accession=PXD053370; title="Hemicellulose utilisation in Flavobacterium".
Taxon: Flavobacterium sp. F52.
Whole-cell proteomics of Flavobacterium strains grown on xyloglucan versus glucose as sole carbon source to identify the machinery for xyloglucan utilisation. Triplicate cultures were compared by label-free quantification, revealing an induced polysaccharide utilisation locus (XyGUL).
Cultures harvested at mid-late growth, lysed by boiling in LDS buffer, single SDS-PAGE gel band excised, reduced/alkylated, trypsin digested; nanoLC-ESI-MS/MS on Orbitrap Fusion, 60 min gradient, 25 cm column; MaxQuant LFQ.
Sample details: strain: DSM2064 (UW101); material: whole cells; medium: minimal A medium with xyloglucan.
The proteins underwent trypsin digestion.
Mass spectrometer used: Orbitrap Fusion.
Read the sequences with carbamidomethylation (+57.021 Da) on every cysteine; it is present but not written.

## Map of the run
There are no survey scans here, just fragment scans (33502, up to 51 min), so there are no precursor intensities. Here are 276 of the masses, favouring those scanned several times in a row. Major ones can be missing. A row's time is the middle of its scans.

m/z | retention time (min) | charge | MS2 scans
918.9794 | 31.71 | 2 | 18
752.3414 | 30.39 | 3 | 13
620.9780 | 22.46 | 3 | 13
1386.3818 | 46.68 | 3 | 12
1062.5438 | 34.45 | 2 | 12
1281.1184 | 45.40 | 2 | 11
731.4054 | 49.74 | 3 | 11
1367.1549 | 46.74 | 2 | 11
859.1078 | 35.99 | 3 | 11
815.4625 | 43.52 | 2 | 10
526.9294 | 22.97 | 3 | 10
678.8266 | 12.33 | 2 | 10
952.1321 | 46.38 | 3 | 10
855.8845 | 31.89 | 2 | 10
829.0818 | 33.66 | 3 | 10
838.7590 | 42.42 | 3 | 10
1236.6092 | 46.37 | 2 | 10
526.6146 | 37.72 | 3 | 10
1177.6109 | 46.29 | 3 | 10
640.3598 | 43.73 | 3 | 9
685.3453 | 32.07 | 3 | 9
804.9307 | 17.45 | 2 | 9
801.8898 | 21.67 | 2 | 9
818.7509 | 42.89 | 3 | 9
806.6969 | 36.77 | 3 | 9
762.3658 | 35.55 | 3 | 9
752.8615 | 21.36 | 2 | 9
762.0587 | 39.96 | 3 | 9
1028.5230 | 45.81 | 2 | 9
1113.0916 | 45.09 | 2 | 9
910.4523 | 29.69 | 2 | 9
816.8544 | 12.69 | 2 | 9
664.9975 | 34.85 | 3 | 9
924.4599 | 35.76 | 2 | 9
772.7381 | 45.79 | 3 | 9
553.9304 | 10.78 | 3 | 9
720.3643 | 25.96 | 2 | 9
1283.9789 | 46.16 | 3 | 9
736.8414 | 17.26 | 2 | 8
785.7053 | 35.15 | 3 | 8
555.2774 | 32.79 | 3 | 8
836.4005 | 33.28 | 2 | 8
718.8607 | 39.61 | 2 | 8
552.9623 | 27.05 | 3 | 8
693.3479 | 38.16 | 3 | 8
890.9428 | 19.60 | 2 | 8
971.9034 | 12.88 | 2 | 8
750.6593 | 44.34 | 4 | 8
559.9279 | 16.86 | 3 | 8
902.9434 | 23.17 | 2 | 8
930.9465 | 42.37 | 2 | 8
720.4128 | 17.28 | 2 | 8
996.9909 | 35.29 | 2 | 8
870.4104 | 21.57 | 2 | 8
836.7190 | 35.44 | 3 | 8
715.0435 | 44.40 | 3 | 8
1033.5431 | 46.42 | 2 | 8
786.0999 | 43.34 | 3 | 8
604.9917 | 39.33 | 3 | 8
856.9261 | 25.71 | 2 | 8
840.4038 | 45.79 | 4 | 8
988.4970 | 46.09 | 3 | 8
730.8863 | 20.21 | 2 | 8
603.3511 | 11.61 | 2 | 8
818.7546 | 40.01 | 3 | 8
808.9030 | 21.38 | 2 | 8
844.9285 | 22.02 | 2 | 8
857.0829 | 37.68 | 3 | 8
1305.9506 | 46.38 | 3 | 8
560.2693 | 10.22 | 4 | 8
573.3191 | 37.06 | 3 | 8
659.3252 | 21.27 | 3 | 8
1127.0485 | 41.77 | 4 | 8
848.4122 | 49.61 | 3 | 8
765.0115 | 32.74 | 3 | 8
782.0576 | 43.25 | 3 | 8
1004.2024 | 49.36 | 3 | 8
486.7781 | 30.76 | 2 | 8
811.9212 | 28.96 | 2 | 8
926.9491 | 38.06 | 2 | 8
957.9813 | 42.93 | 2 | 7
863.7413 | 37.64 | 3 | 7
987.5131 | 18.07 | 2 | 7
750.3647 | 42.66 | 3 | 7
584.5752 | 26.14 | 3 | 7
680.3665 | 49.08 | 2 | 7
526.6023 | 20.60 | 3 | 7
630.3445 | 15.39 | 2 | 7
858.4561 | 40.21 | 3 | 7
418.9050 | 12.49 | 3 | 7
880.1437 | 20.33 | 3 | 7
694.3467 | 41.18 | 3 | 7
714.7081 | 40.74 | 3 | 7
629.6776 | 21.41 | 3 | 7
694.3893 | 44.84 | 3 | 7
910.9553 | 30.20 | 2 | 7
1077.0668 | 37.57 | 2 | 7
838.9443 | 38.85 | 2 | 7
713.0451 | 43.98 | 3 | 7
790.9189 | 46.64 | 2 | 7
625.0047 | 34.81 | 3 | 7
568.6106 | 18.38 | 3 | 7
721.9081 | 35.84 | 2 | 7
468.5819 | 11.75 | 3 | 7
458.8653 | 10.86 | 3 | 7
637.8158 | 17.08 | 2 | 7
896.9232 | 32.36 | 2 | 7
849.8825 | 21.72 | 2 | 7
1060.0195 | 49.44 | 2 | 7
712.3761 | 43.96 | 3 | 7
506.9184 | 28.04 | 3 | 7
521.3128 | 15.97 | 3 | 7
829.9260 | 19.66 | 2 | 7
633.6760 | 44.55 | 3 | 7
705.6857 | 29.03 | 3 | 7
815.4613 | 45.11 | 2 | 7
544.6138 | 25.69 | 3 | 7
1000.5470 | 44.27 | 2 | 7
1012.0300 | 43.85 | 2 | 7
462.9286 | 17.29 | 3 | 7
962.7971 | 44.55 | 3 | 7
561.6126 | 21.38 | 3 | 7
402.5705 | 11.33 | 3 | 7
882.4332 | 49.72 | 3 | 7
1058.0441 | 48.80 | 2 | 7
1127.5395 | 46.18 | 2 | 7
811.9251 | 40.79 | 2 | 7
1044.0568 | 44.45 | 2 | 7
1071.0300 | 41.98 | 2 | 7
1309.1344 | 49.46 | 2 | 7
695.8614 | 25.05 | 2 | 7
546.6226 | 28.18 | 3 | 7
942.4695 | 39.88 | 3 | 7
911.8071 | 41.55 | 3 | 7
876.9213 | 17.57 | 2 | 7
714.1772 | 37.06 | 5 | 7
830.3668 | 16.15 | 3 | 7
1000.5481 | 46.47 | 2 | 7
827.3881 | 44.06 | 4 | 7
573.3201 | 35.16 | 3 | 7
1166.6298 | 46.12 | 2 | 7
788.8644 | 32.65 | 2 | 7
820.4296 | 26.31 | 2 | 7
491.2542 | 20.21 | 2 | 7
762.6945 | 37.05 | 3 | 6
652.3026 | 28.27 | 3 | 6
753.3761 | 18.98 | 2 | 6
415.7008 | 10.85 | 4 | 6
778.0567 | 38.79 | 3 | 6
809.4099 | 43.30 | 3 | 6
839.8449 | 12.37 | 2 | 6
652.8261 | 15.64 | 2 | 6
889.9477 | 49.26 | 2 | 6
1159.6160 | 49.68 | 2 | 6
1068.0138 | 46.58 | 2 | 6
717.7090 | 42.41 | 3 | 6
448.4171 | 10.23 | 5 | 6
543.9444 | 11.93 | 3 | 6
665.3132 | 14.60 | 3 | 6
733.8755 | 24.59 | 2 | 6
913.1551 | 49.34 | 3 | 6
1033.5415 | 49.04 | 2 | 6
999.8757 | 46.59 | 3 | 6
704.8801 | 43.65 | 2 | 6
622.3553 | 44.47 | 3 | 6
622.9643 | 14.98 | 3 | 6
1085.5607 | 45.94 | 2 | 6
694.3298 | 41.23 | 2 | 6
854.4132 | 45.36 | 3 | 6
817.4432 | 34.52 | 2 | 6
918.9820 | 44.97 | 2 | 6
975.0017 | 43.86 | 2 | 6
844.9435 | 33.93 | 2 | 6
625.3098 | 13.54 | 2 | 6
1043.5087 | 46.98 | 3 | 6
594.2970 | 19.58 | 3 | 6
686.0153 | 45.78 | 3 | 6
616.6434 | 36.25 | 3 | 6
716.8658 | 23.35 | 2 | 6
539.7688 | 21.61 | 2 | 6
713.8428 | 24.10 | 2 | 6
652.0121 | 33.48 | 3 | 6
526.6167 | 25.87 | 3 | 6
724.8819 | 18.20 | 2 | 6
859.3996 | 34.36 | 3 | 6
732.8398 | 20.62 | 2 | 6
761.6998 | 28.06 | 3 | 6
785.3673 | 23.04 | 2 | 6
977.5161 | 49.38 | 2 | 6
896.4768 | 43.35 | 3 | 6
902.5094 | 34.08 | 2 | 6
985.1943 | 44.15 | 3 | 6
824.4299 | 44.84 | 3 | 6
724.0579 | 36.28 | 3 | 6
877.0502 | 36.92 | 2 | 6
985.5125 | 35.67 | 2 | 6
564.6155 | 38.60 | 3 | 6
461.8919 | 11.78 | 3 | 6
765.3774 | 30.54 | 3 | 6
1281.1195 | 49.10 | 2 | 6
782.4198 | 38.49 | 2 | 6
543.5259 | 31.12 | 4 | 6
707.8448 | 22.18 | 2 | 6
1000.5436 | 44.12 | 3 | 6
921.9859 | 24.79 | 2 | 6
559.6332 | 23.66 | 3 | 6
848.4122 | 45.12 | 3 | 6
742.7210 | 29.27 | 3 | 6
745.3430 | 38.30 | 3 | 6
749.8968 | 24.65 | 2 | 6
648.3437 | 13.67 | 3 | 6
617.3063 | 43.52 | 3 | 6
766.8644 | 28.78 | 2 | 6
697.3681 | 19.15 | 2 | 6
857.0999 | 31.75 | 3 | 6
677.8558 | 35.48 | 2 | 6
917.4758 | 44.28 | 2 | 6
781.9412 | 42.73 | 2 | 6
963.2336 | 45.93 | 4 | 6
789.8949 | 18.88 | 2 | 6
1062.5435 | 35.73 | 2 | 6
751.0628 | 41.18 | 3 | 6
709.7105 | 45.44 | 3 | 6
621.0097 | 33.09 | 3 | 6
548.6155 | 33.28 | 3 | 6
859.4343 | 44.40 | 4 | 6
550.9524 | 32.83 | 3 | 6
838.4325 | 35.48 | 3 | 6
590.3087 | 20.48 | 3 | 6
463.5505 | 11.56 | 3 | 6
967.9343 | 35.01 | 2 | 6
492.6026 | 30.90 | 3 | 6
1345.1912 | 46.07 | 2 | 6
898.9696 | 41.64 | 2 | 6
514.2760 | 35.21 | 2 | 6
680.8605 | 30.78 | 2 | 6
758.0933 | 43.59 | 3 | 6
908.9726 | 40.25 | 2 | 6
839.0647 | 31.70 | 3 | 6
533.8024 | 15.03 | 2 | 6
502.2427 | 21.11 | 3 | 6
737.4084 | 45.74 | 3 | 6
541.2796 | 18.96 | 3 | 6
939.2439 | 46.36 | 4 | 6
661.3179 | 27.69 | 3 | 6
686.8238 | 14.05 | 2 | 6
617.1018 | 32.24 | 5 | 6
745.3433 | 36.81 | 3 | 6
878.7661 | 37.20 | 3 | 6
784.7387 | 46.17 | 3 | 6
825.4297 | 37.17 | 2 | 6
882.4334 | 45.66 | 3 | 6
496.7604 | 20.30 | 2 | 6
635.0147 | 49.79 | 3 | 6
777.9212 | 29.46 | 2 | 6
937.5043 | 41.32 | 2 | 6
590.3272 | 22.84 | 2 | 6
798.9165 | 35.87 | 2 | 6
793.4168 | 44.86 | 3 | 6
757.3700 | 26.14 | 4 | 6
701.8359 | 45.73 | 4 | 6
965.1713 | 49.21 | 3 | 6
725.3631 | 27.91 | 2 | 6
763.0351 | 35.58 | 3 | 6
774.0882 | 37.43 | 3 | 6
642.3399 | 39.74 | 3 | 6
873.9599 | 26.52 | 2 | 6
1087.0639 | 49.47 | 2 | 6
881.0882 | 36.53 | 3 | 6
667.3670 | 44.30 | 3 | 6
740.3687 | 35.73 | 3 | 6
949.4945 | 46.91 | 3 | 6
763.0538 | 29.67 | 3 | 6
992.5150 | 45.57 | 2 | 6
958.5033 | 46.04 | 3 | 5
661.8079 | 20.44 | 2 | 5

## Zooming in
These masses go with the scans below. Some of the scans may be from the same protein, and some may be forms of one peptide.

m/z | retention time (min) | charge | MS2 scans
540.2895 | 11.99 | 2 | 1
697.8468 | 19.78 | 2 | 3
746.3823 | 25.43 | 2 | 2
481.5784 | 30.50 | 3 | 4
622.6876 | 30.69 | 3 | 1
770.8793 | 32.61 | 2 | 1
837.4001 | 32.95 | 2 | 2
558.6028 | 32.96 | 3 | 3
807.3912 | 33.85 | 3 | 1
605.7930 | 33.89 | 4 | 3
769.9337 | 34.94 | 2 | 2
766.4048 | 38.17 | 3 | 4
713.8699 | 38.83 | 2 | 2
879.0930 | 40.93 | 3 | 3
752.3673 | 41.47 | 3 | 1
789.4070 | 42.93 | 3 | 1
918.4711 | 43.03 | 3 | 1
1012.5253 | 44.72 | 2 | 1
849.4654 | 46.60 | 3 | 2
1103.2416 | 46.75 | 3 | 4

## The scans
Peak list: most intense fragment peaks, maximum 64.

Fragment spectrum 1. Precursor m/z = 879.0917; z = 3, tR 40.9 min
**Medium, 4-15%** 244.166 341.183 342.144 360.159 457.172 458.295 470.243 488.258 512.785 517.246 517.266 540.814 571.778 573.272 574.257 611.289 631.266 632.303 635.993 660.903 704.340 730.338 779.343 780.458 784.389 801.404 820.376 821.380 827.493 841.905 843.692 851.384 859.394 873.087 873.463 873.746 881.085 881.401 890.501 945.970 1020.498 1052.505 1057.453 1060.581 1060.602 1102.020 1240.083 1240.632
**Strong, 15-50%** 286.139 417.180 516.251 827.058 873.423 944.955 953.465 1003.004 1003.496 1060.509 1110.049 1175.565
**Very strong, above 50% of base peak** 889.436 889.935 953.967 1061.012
Peptide: GVEMVDVQPIYFDYDKYDITPK (prob. 90%)
Fragment annotation:
889.935 y14²⁺ 13C
1061.012 y17²⁺ 13C
953.967 y15²⁺ 13C
889.436 y14²⁺
1060.509 y17²⁺
1110.049 y18²⁺
516.251 b5
417.180 b4
953.465 y15²⁺
1175.565 y19²⁺
286.139 b3
827.058 y20³⁺
1003.004 y16²⁺
944.955 y15-NH3²⁺
873.423 precursor-NH3³⁺
1240.083 y20²⁺
360.159 internal VEM
873.087 precursor-H2O³⁺
631.266 b6
730.338 b7
244.166 y2
458.295 y4

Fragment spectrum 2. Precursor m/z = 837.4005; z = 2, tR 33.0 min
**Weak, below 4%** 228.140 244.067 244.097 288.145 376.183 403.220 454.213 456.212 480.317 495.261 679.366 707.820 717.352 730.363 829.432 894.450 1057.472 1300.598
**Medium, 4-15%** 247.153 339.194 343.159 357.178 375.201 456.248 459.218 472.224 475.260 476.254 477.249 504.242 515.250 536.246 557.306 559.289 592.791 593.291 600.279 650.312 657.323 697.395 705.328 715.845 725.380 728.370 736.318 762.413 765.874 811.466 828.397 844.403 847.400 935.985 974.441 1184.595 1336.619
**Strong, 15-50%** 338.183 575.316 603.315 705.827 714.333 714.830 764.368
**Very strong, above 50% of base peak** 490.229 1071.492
Peptide: FVQDIPMDKFDYR (prob. 99%)
Fragment annotation:
1071.492 y8
490.229 b4
338.183 y2
714.830 y11²⁺ 13C
714.333 y11²⁺
575.316 a5
705.827 y11-NH3²⁺
603.315 b5
728.370 y5
536.246 y8²⁺
828.397 precursor-H2O²⁺
357.178 internal QDI
600.279 y4
705.328 y11-H2O²⁺
472.224 b4-H2O
592.791 y9²⁺
1184.595 y9
1336.619 b11
456.248 internal VQDI
375.201 b3
343.159 internal VQD
974.441 y7
650.312 y10²⁺

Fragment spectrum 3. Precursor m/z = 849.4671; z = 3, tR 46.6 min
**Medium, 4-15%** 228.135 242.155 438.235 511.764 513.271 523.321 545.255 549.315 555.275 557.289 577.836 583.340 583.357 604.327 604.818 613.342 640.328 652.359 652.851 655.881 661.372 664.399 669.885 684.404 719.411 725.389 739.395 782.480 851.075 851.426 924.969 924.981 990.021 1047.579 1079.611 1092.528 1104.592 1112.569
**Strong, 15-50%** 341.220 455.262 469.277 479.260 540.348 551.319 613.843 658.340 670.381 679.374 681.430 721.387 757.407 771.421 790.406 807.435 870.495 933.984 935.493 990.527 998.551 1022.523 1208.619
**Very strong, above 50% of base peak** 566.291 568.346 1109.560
Peptide: GAIVNIITESVQLVSSQQLSGFQK (prob. 99%)
Fragment annotation:
1109.560 y10
566.291 y5
568.346 b6
679.374 y6
807.435 y7
479.260 y4
341.220 b4
998.551 b10
1022.523 y9
540.348 a6
990.527 y18²⁺ 13C
681.430 b7
935.493 y8
551.319 b6-NH3
1208.619 y11
790.406 y7-NH3
455.262 b5
664.399 b7-NH3
1079.611 b11-H2O
990.021 y18²⁺
782.480 b8
604.818 y11²⁺
652.851 y12-NH3²⁺
511.764 y9²⁺
924.969 y17-NH3²⁺
652.359 y12-H2O²⁺
1092.528 y10-NH3
725.389 y13²⁺
438.235 b5-NH3
555.275 y10²⁺
228.135 internal NI

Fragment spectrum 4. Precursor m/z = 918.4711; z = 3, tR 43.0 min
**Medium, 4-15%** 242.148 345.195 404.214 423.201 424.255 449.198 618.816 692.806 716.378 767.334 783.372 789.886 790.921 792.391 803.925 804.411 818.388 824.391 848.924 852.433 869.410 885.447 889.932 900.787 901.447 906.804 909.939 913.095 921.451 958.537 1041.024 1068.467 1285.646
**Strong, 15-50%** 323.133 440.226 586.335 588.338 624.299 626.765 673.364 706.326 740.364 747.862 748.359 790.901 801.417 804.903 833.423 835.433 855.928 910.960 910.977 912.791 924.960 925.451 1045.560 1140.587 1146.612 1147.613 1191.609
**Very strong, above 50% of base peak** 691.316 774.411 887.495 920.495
Peptide: IAGMTTDTEFKADIITSALTSPWGVK (prob. 90%)
Fragment annotation:
774.411 y7
887.495 y8
691.316 b13²⁺
586.335 y5
1140.587 y21²⁺
1045.560 y10
1147.613 y11 13C
924.960 b18-H2O²⁺
673.364 y6
748.359 b14²⁺ 13C
747.862 b14²⁺
925.451 b18-NH3²⁺
1146.612 y11
912.791 precursor-NH3³⁺
440.226 internal PWGV
958.537 y9
889.932 b17-NH3²⁺
242.148 b3
1041.024 b20²⁺

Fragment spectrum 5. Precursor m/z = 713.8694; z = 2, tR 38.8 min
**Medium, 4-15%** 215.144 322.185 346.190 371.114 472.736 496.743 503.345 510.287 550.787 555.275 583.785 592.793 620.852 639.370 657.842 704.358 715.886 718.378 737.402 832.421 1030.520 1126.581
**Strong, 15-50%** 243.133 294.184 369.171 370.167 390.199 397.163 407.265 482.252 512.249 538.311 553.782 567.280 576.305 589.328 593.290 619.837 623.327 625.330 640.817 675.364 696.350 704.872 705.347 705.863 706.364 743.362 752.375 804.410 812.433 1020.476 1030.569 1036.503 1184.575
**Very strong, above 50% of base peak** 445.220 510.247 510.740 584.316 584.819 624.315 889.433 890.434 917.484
Peptide: GMAHLLEHMLFK (prob. 99%)
Fragment annotation:
510.740 b9²⁺
889.433 b8
584.819 y9²⁺ 13C
917.484 y7
445.220 b8²⁺
510.247 b5
584.316 y9²⁺
675.364 y5
619.837 y10²⁺
407.265 y3
752.375 b7
397.163 b4
567.280 b10²⁺
804.410 y6
704.872 precursor-H2O²⁺
623.327 b6
1030.569 y8
369.171 a4
482.252 a5
1020.476 b9
294.184 y2
705.347 precursor-NH3²⁺
538.311 y4
640.817 b11²⁺
243.133 internal LE
322.185 internal AHL

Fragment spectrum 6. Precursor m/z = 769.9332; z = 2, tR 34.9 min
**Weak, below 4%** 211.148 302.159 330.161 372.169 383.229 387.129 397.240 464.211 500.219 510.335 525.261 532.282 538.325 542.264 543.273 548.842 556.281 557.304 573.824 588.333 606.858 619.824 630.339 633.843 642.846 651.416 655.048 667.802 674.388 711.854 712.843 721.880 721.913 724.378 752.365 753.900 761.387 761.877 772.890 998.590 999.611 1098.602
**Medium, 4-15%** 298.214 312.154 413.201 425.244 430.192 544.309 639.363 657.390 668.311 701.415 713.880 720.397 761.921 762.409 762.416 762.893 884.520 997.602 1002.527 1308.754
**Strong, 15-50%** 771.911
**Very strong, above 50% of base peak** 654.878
Peptide: VMPDVIINLPDGKK (prob. 99%)
Fragment annotation:
654.878 y12²⁺
997.602 y9
884.520 y8
544.309 y5
720.397 y13²⁺
312.154 internal PDV
1308.754 y12
657.390 y6
538.325 internal PDVII
548.842 y10²⁺
542.264 b5

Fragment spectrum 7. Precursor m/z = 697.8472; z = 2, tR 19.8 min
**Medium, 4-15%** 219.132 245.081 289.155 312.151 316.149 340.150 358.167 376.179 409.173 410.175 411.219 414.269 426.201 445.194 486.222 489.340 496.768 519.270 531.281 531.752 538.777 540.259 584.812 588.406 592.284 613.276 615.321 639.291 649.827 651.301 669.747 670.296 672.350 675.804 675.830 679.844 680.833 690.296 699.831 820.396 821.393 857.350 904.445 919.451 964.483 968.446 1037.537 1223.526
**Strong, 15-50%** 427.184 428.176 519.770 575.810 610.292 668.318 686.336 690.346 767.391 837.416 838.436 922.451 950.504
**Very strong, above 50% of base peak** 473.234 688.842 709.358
Peptide: EDLSIQVHPNDK (prob. 99%)
From: Phosphohexomutase (NU08_4374, A0A444VSL6, Flavobacterium anhuiense)
Fragment annotation:
473.234 y4
688.842 precursor-H2O²⁺
709.358 y6
837.416 y7
610.292 y5
427.184 b4-H2O
950.504 y8
575.810 y10²⁺
922.451 b8
668.318 b6-H2O
686.336 b6
519.770 y9²⁺ 13C
767.391 b7-H2O
1037.537 y9
519.270 y9²⁺
445.194 b4
592.284 y5-H2O
376.179 y3
340.150 b3-H2O
358.167 b3
820.396 y7-NH3
316.149 internal DLS
904.445 b8-H2O
540.259 b5-H2O
245.081 b2

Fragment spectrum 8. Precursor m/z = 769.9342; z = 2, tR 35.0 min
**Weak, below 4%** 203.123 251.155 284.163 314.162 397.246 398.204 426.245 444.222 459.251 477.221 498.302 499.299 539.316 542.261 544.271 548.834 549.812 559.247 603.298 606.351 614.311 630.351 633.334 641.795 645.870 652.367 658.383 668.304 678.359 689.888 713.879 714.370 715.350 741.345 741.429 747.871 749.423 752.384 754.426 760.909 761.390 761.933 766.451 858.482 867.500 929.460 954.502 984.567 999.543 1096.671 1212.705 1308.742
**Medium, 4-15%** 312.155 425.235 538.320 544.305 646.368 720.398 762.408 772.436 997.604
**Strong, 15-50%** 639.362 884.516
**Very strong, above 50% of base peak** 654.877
The same precursor as scan 6 and at about the same time. Shared peaks include scan 6's b5, y5, y8, y9, y10²⁺, y12, y12²⁺ and y13²⁺.
Peptide: VMPDVIINLPDGKK (prob. 99%)
Fragment annotation:
654.877 y12²⁺
884.516 y8
997.604 y9
544.305 y5
720.398 y13²⁺
312.155 internal PDV
646.368 y12-NH3²⁺
538.320 internal PDVII
425.235 internal PDVI
1308.742 y12
548.834 y10²⁺
499.299 y9²⁺
652.367 internal PDVIIN
542.261 b5
606.351 y11²⁺
398.204 internal PDGK
867.500 y8-NH3
645.870 y12-H2O²⁺
1096.671 y10
203.123 a2

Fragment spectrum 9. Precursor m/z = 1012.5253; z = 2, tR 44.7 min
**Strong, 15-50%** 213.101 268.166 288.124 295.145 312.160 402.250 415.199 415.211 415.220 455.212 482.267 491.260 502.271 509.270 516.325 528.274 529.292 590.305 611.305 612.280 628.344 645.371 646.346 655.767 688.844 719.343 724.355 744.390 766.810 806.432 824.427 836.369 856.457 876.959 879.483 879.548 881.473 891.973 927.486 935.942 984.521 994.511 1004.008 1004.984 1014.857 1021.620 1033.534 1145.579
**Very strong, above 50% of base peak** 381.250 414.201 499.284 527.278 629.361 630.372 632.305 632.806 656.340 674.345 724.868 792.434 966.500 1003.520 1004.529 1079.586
Peptide: unknown

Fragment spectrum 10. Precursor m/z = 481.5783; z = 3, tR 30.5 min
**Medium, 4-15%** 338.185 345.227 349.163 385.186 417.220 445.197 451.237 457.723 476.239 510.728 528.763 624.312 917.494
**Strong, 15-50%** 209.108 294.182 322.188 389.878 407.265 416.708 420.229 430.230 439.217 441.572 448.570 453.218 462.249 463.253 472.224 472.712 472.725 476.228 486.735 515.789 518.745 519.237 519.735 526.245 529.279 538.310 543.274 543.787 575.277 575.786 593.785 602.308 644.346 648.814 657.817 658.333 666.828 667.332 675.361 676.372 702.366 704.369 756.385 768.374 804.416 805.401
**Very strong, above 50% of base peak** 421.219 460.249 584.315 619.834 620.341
Relative to scan 5, the neutral mass is about 15.99 Da heavier. The peaks in common include that scan's y2, y3, y4, y5, y6, y7, y9²⁺ and y10²⁺. Shifted by that mass, divided by the ion's charge: that scan's b5 to 526.245, b7 to 768.374, b8²⁺ to 453.218, b9²⁺ to 518.745, b10²⁺ to 575.277.
Peptide: GM[Oxidation]AHLLEHMLFK (prob. 99%)
Fragment annotation:
460.249 precursor-CH4SO³⁺
584.315 y9²⁺
620.341 y10²⁺ 13C
619.834 y10²⁺
768.374 b7
538.310 y4
407.265 y3
453.218 b8²⁺
658.333 y5-NH3
675.361 y5
515.789 y8²⁺
294.182 y2
648.814 b11²⁺
518.745 b9²⁺
526.245 b5
704.369 b7-CH4SO
322.188 internal AHL
575.277 b10²⁺
462.249 b5-CH4SO
804.416 y6
917.494 y7
349.163 b4-CH4SO
338.185 y5²⁺

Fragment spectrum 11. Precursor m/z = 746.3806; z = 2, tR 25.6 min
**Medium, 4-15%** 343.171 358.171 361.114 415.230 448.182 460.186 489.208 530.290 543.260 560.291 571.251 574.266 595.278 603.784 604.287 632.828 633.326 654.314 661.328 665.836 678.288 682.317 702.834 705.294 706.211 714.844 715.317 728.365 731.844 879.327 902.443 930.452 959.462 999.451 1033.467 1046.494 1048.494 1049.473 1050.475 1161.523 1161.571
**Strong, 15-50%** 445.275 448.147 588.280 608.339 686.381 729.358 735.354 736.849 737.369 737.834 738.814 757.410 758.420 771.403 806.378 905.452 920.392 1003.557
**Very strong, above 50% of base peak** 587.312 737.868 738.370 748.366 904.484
Peptide: KNDMVFAVGPAGTGK (prob. 99%)
From: PhoH-like protein (ybeZ, A0A1G5IWZ5, Flavobacterium anhuiense)
Fragment annotation:
587.312 y7
738.370 precursor-NH3²⁺ 13C
904.484 y10
737.868 precursor-NH3²⁺
737.369 precursor-H2O²⁺
757.410 y9
588.280 b5
905.452 b8
686.381 y8
735.354 b6
806.378 b7
1003.557 y11
530.290 y6
571.251 b5-NH3
361.114 internal NDM
358.171 b3
489.208 b4
460.186 internal NDMV
415.230 y5-H2O

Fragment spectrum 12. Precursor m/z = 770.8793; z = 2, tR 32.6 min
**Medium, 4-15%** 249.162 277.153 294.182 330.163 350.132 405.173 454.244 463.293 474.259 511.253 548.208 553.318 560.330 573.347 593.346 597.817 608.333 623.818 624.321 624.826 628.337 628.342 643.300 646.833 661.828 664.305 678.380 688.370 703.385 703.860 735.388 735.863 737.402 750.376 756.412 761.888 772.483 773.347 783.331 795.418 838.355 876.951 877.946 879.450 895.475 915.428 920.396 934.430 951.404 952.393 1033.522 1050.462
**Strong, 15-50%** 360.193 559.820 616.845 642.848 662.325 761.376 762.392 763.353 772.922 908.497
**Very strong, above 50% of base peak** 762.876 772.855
Peptide: AFGEKEVLDEFEK (prob. 90%)
From: PhoH-like protein (ybeZ, A0A1G5IWZ5, Flavobacterium anhuiense)
Fragment annotation:
763.353 y6-NH3
762.392 precursor-H2O²⁺ 13C
761.376 b7
662.325 b6
761.888 precursor-H2O²⁺
405.173 b4
624.826 y10-H2O²⁺ 13C
624.321 y10-H2O²⁺
661.828 y11²⁺
879.450 y7

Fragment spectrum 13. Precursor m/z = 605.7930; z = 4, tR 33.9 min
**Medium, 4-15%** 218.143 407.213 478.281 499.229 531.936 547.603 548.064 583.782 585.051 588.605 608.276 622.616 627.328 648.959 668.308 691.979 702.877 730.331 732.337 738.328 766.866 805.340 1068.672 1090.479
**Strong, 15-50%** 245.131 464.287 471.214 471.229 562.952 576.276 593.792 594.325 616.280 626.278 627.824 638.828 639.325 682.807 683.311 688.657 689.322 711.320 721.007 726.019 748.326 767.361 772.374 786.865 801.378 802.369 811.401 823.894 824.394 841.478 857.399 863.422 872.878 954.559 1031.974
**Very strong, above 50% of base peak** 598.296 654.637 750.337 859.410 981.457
Peptide: MILTPTYHVMQMYNVHQDAK (prob. 90%)
Fragment annotation:
654.637 y16³⁺
981.457 y16²⁺
598.296 y5
811.401 y7
245.131 b2
683.311 y11²⁺ 13C
682.807 y11²⁺
1031.974 y17²⁺
726.019 y18³⁺
499.229 internal PTYH
732.337 y12²⁺
608.276 y10-H2O²⁺
588.605 y14³⁺

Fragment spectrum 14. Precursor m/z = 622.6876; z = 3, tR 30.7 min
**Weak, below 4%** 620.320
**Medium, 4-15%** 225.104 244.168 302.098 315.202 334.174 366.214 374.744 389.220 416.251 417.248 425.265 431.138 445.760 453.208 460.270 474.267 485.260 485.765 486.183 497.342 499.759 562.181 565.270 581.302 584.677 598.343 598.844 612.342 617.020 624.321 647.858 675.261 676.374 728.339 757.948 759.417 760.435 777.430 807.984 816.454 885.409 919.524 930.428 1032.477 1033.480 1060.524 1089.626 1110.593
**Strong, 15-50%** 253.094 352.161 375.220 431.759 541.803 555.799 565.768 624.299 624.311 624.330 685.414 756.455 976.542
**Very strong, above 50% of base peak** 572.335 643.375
Peptide: FSIVVPLYNKEKSVSR (prob. 75%)
Fragment annotation:
643.375 b6
572.335 b10-H2O²⁺
555.799 y9²⁺
756.455 b7
816.454 y7-NH3
612.342 y10²⁺
919.524 b8
617.020 precursor-NH3³⁺
1110.593 y9
474.267 y8²⁺
315.202 internal KSV
417.248 y7²⁺

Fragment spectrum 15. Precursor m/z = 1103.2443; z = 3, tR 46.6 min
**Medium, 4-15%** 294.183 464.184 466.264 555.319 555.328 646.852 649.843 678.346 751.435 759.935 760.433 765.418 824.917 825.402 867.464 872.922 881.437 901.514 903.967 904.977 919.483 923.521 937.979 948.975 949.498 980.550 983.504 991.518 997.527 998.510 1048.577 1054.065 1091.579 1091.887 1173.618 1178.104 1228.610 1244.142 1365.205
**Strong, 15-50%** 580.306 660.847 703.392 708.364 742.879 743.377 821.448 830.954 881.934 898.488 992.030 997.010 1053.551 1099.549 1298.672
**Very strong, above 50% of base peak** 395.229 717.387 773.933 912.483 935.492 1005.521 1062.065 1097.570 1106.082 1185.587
Peptide: no reliable match
Several fragments fit a peptide of similar m/z: LNGLRPVTAGPENLINYWISYNLQNATFK, 3+, precursor 1102.91. Ions: y2 294.183, y3 395.229, y4 466.264, y5 580.306, y6 708.364, y7 821.448, y8 935.492, y10 1185.587, y11 1298.672

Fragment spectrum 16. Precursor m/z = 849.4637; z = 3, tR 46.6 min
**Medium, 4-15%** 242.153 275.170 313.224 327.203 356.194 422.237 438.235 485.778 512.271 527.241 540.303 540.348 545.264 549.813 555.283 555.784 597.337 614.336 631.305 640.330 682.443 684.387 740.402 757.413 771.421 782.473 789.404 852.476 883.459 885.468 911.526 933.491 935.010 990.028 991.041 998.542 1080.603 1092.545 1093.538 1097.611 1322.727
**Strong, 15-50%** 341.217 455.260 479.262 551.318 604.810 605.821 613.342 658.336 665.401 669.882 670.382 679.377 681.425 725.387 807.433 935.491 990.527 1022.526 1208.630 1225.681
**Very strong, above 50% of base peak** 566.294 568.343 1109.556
Same precursor as scan 3 and at about the same time. The peaks in common include scan 3's y8, y9, y10, y10²⁺, y11, y11²⁺, y13²⁺ and y18²⁺.
Peptide: GAIVNIITESVQLVSSQQLSGFQK (prob. 99%)
Fragment annotation:
1109.556 y10
566.294 y5
568.343 b6
679.377 y6
807.433 y7
551.318 b6-NH3
1022.526 y9
681.425 b7
479.262 y4
1208.630 y11
725.387 y13²⁺
455.260 b5
604.810 y11²⁺
1225.681 b12
935.491 y8
341.217 b4
998.542 b10
782.473 b8
540.348 a6
911.526 b9
438.235 b5-NH3
422.237 y3
1097.611 b11
1080.603 b11-NH3
990.028 y18²⁺
555.784 y10²⁺ 13C
275.170 y2
313.224 a4
327.203 internal IVN
555.283 y10²⁺
242.153 b3
1092.545 y10-NH3
933.491 y17²⁺

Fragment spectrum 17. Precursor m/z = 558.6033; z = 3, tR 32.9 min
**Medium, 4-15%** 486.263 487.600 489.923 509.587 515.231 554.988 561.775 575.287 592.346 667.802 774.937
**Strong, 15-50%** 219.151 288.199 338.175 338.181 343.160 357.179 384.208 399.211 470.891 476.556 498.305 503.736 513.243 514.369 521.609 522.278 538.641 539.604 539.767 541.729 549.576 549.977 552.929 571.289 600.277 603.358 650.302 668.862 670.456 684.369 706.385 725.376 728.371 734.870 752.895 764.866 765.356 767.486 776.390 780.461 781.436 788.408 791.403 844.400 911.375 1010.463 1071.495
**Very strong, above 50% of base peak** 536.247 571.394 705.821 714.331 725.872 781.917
Same neutral mass as scan 2, at another charge and at about the same time. Shared peaks include that scan's y2, y4, y5, y8, y8²⁺, y10²⁺ and y11²⁺.
Peptide: FVQDIPMDKFDYR (prob. 99%)
Fragment annotation:
536.247 y8²⁺
714.331 y11²⁺
705.821 y11-NH3²⁺
650.302 y10²⁺
338.181 y2
1071.495 y8
343.160 internal VQD
219.151 a2
600.277 y4
552.929 precursor-NH3³⁺
476.556 y11³⁺
728.371 y5

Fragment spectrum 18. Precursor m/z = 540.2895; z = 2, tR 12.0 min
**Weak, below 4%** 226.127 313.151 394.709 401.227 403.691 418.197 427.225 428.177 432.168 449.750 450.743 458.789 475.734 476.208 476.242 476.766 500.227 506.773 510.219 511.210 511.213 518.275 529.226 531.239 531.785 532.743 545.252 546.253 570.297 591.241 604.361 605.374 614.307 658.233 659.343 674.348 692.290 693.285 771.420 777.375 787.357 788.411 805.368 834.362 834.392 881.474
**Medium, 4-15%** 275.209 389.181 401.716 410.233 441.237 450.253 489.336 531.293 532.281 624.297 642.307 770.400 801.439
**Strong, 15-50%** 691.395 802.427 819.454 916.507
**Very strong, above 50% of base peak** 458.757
Peptide: YPQSDTLKK (prob. 99%)
Fragment annotation:
458.757 y8²⁺
691.395 y6
819.454 y7
916.507 y8
802.427 y7-NH3
450.253 y8-NH3²⁺
801.439 y7-H2O
531.293 precursor-H2O²⁺
401.716 y7-NH3²⁺
389.181 b3
642.307 internal PQSDTL
410.233 y7²⁺
275.209 y2
489.336 y4
604.361 y5
591.241 b5
449.750 y8-H2O²⁺
787.357 b7-H2O
805.368 b7
777.375 a7
432.168 internal QSDT
401.227 y7-H2O²⁺
313.151 internal PQS
476.208 b4
531.785 precursor-NH3²⁺
428.177 internal PQSD
529.226 internal PQSDT
692.290 b6

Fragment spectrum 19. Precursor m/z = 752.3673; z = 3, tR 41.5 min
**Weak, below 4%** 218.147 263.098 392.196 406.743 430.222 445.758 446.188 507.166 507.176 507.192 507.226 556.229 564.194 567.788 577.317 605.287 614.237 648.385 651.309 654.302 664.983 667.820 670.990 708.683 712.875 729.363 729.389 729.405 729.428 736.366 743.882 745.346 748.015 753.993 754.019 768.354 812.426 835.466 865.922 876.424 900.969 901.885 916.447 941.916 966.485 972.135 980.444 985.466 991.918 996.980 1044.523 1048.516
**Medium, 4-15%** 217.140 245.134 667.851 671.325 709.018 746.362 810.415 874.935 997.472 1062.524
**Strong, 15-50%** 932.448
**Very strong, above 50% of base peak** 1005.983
Peptide: MIFDEDGISLKDWQSTLEK (prob. 90%)
Fragment annotation:
1005.983 y17²⁺
932.448 y16²⁺
1062.524 y18²⁺
874.935 y15²⁺
671.325 y17³⁺ 13C
245.134 b2
997.472 y17-NH3²⁺
709.018 y18³⁺ 13C
810.415 y14²⁺
667.851 y11²⁺
746.362 precursor-H2O³⁺
708.683 y18³⁺
670.990 y17³⁺
577.317 y5
392.196 b3
567.788 y9²⁺
865.922 y15-H2O²⁺
507.226 b4
996.980 y17-H2O²⁺

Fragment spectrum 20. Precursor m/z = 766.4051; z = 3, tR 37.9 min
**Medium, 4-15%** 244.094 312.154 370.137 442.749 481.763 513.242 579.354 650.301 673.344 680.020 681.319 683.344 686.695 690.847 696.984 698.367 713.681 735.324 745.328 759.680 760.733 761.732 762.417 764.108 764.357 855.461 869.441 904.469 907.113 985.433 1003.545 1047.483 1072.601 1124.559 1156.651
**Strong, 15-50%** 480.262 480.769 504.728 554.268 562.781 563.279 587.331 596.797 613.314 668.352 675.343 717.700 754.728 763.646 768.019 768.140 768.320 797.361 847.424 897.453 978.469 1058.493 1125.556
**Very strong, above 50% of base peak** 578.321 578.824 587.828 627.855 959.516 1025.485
Peptide: not identified

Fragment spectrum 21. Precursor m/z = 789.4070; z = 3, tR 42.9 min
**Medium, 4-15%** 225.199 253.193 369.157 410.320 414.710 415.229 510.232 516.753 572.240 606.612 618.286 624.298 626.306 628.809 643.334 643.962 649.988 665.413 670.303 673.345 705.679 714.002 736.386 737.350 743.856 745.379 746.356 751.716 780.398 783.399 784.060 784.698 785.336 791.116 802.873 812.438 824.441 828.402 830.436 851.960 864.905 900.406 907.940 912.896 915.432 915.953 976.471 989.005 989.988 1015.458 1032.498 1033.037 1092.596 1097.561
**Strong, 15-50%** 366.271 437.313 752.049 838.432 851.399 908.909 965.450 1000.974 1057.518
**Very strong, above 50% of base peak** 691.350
Peptide: none found

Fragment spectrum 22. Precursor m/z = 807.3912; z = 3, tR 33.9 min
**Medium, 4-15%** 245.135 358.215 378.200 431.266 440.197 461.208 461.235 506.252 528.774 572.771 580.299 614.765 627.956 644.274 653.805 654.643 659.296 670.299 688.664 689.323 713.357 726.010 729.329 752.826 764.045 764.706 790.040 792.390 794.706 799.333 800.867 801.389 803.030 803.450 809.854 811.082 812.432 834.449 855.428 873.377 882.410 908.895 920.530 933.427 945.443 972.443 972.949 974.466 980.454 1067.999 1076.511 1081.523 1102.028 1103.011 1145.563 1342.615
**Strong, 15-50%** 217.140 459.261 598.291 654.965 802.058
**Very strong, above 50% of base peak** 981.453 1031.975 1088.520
Same neutral mass as scan 13, at another charge and at about the same time. Recurring here: scan 13's b2, y5, y16²⁺, y17²⁺ and y18³⁺.
Peptide: MILTPTYHVMQMYNVHQDAK (prob. 99%)
Fragment annotation:
981.453 y16²⁺
1088.520 y18²⁺
1031.975 y17²⁺
459.261 b4
217.140 a2
598.291 y5
358.215 b3
245.135 b2
801.389 precursor-H2O³⁺
726.010 y18³⁺
980.454 b16²⁺
972.949 y16-NH3²⁺
800.867 y13²⁺
431.266 a4
972.443 y16-H2O²⁺
528.774 b9²⁺
882.410 y14²⁺
974.466 y8
461.235 y4
1102.028 b18²⁺

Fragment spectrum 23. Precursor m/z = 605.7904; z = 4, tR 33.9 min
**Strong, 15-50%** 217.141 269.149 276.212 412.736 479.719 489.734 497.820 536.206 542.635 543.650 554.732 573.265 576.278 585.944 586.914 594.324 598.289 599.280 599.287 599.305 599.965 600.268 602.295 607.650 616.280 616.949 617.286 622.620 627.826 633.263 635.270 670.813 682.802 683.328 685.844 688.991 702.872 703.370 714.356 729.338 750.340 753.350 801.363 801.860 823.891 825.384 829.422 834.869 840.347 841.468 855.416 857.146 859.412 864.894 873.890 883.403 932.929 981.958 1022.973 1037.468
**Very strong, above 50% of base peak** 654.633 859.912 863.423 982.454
The same precursor as scan 13 and at about the same time. Recurring here: that scan's y5, y11²⁺ and y16³⁺.
Peptide: MILTPTYHVMQMYNVHQDAK (prob. 90%)
Fragment annotation:
654.633 y16³⁺
873.890 y14-NH3²⁺
682.802 y11²⁺
617.286 y10²⁺
598.289 y5
1022.973 y17-H2O²⁺

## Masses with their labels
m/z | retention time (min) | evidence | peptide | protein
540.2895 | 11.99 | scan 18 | YPQSDTLKK | -
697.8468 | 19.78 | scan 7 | EDLSIQVHPNDK | Phosphohexomutase (A0A444VSL6)
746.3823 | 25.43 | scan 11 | KNDMVFAVGPAGTGK | ybeZ
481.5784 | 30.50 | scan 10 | GM[Oxidation]AHLLEHMLFK | -
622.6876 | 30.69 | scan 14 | FSIVVPLYNKEKSVSR (uncertain) | -
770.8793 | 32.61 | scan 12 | AFGEKEVLDEFEK | ybeZ
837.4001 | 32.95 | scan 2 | FVQDIPMDKFDYR | -
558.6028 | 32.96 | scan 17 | FVQDIPMDKFDYR | -
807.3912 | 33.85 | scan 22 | MILTPTYHVMQMYNVHQDAK | -
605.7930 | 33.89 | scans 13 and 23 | MILTPTYHVMQMYNVHQDAK | -
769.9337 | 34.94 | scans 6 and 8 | VMPDVIINLPDGKK | -
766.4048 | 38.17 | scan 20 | unassigned | -
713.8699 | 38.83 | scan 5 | GMAHLLEHMLFK | -
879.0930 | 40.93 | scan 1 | GVEMVDVQPIYFDYDKYDITPK | -
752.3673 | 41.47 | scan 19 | MIFDEDGISLKDWQSTLEK | -
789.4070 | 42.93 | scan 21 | unassigned | -
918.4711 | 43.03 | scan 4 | IAGMTTDTEFKADIITSALTSPWGVK | -
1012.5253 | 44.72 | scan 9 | unassigned | -
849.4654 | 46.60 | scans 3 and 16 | GAIVNIITESVQLVSSQQLSGFQK | -
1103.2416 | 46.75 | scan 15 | unassigned | -

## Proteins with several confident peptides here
- Scans 11 and 12: 2 peptides of PhoH-like protein (ybeZ, A0A1G5IWZ5, Flavobacterium anhuiense). These scans cover residues 45-57 and 123-137 of its 316 residues.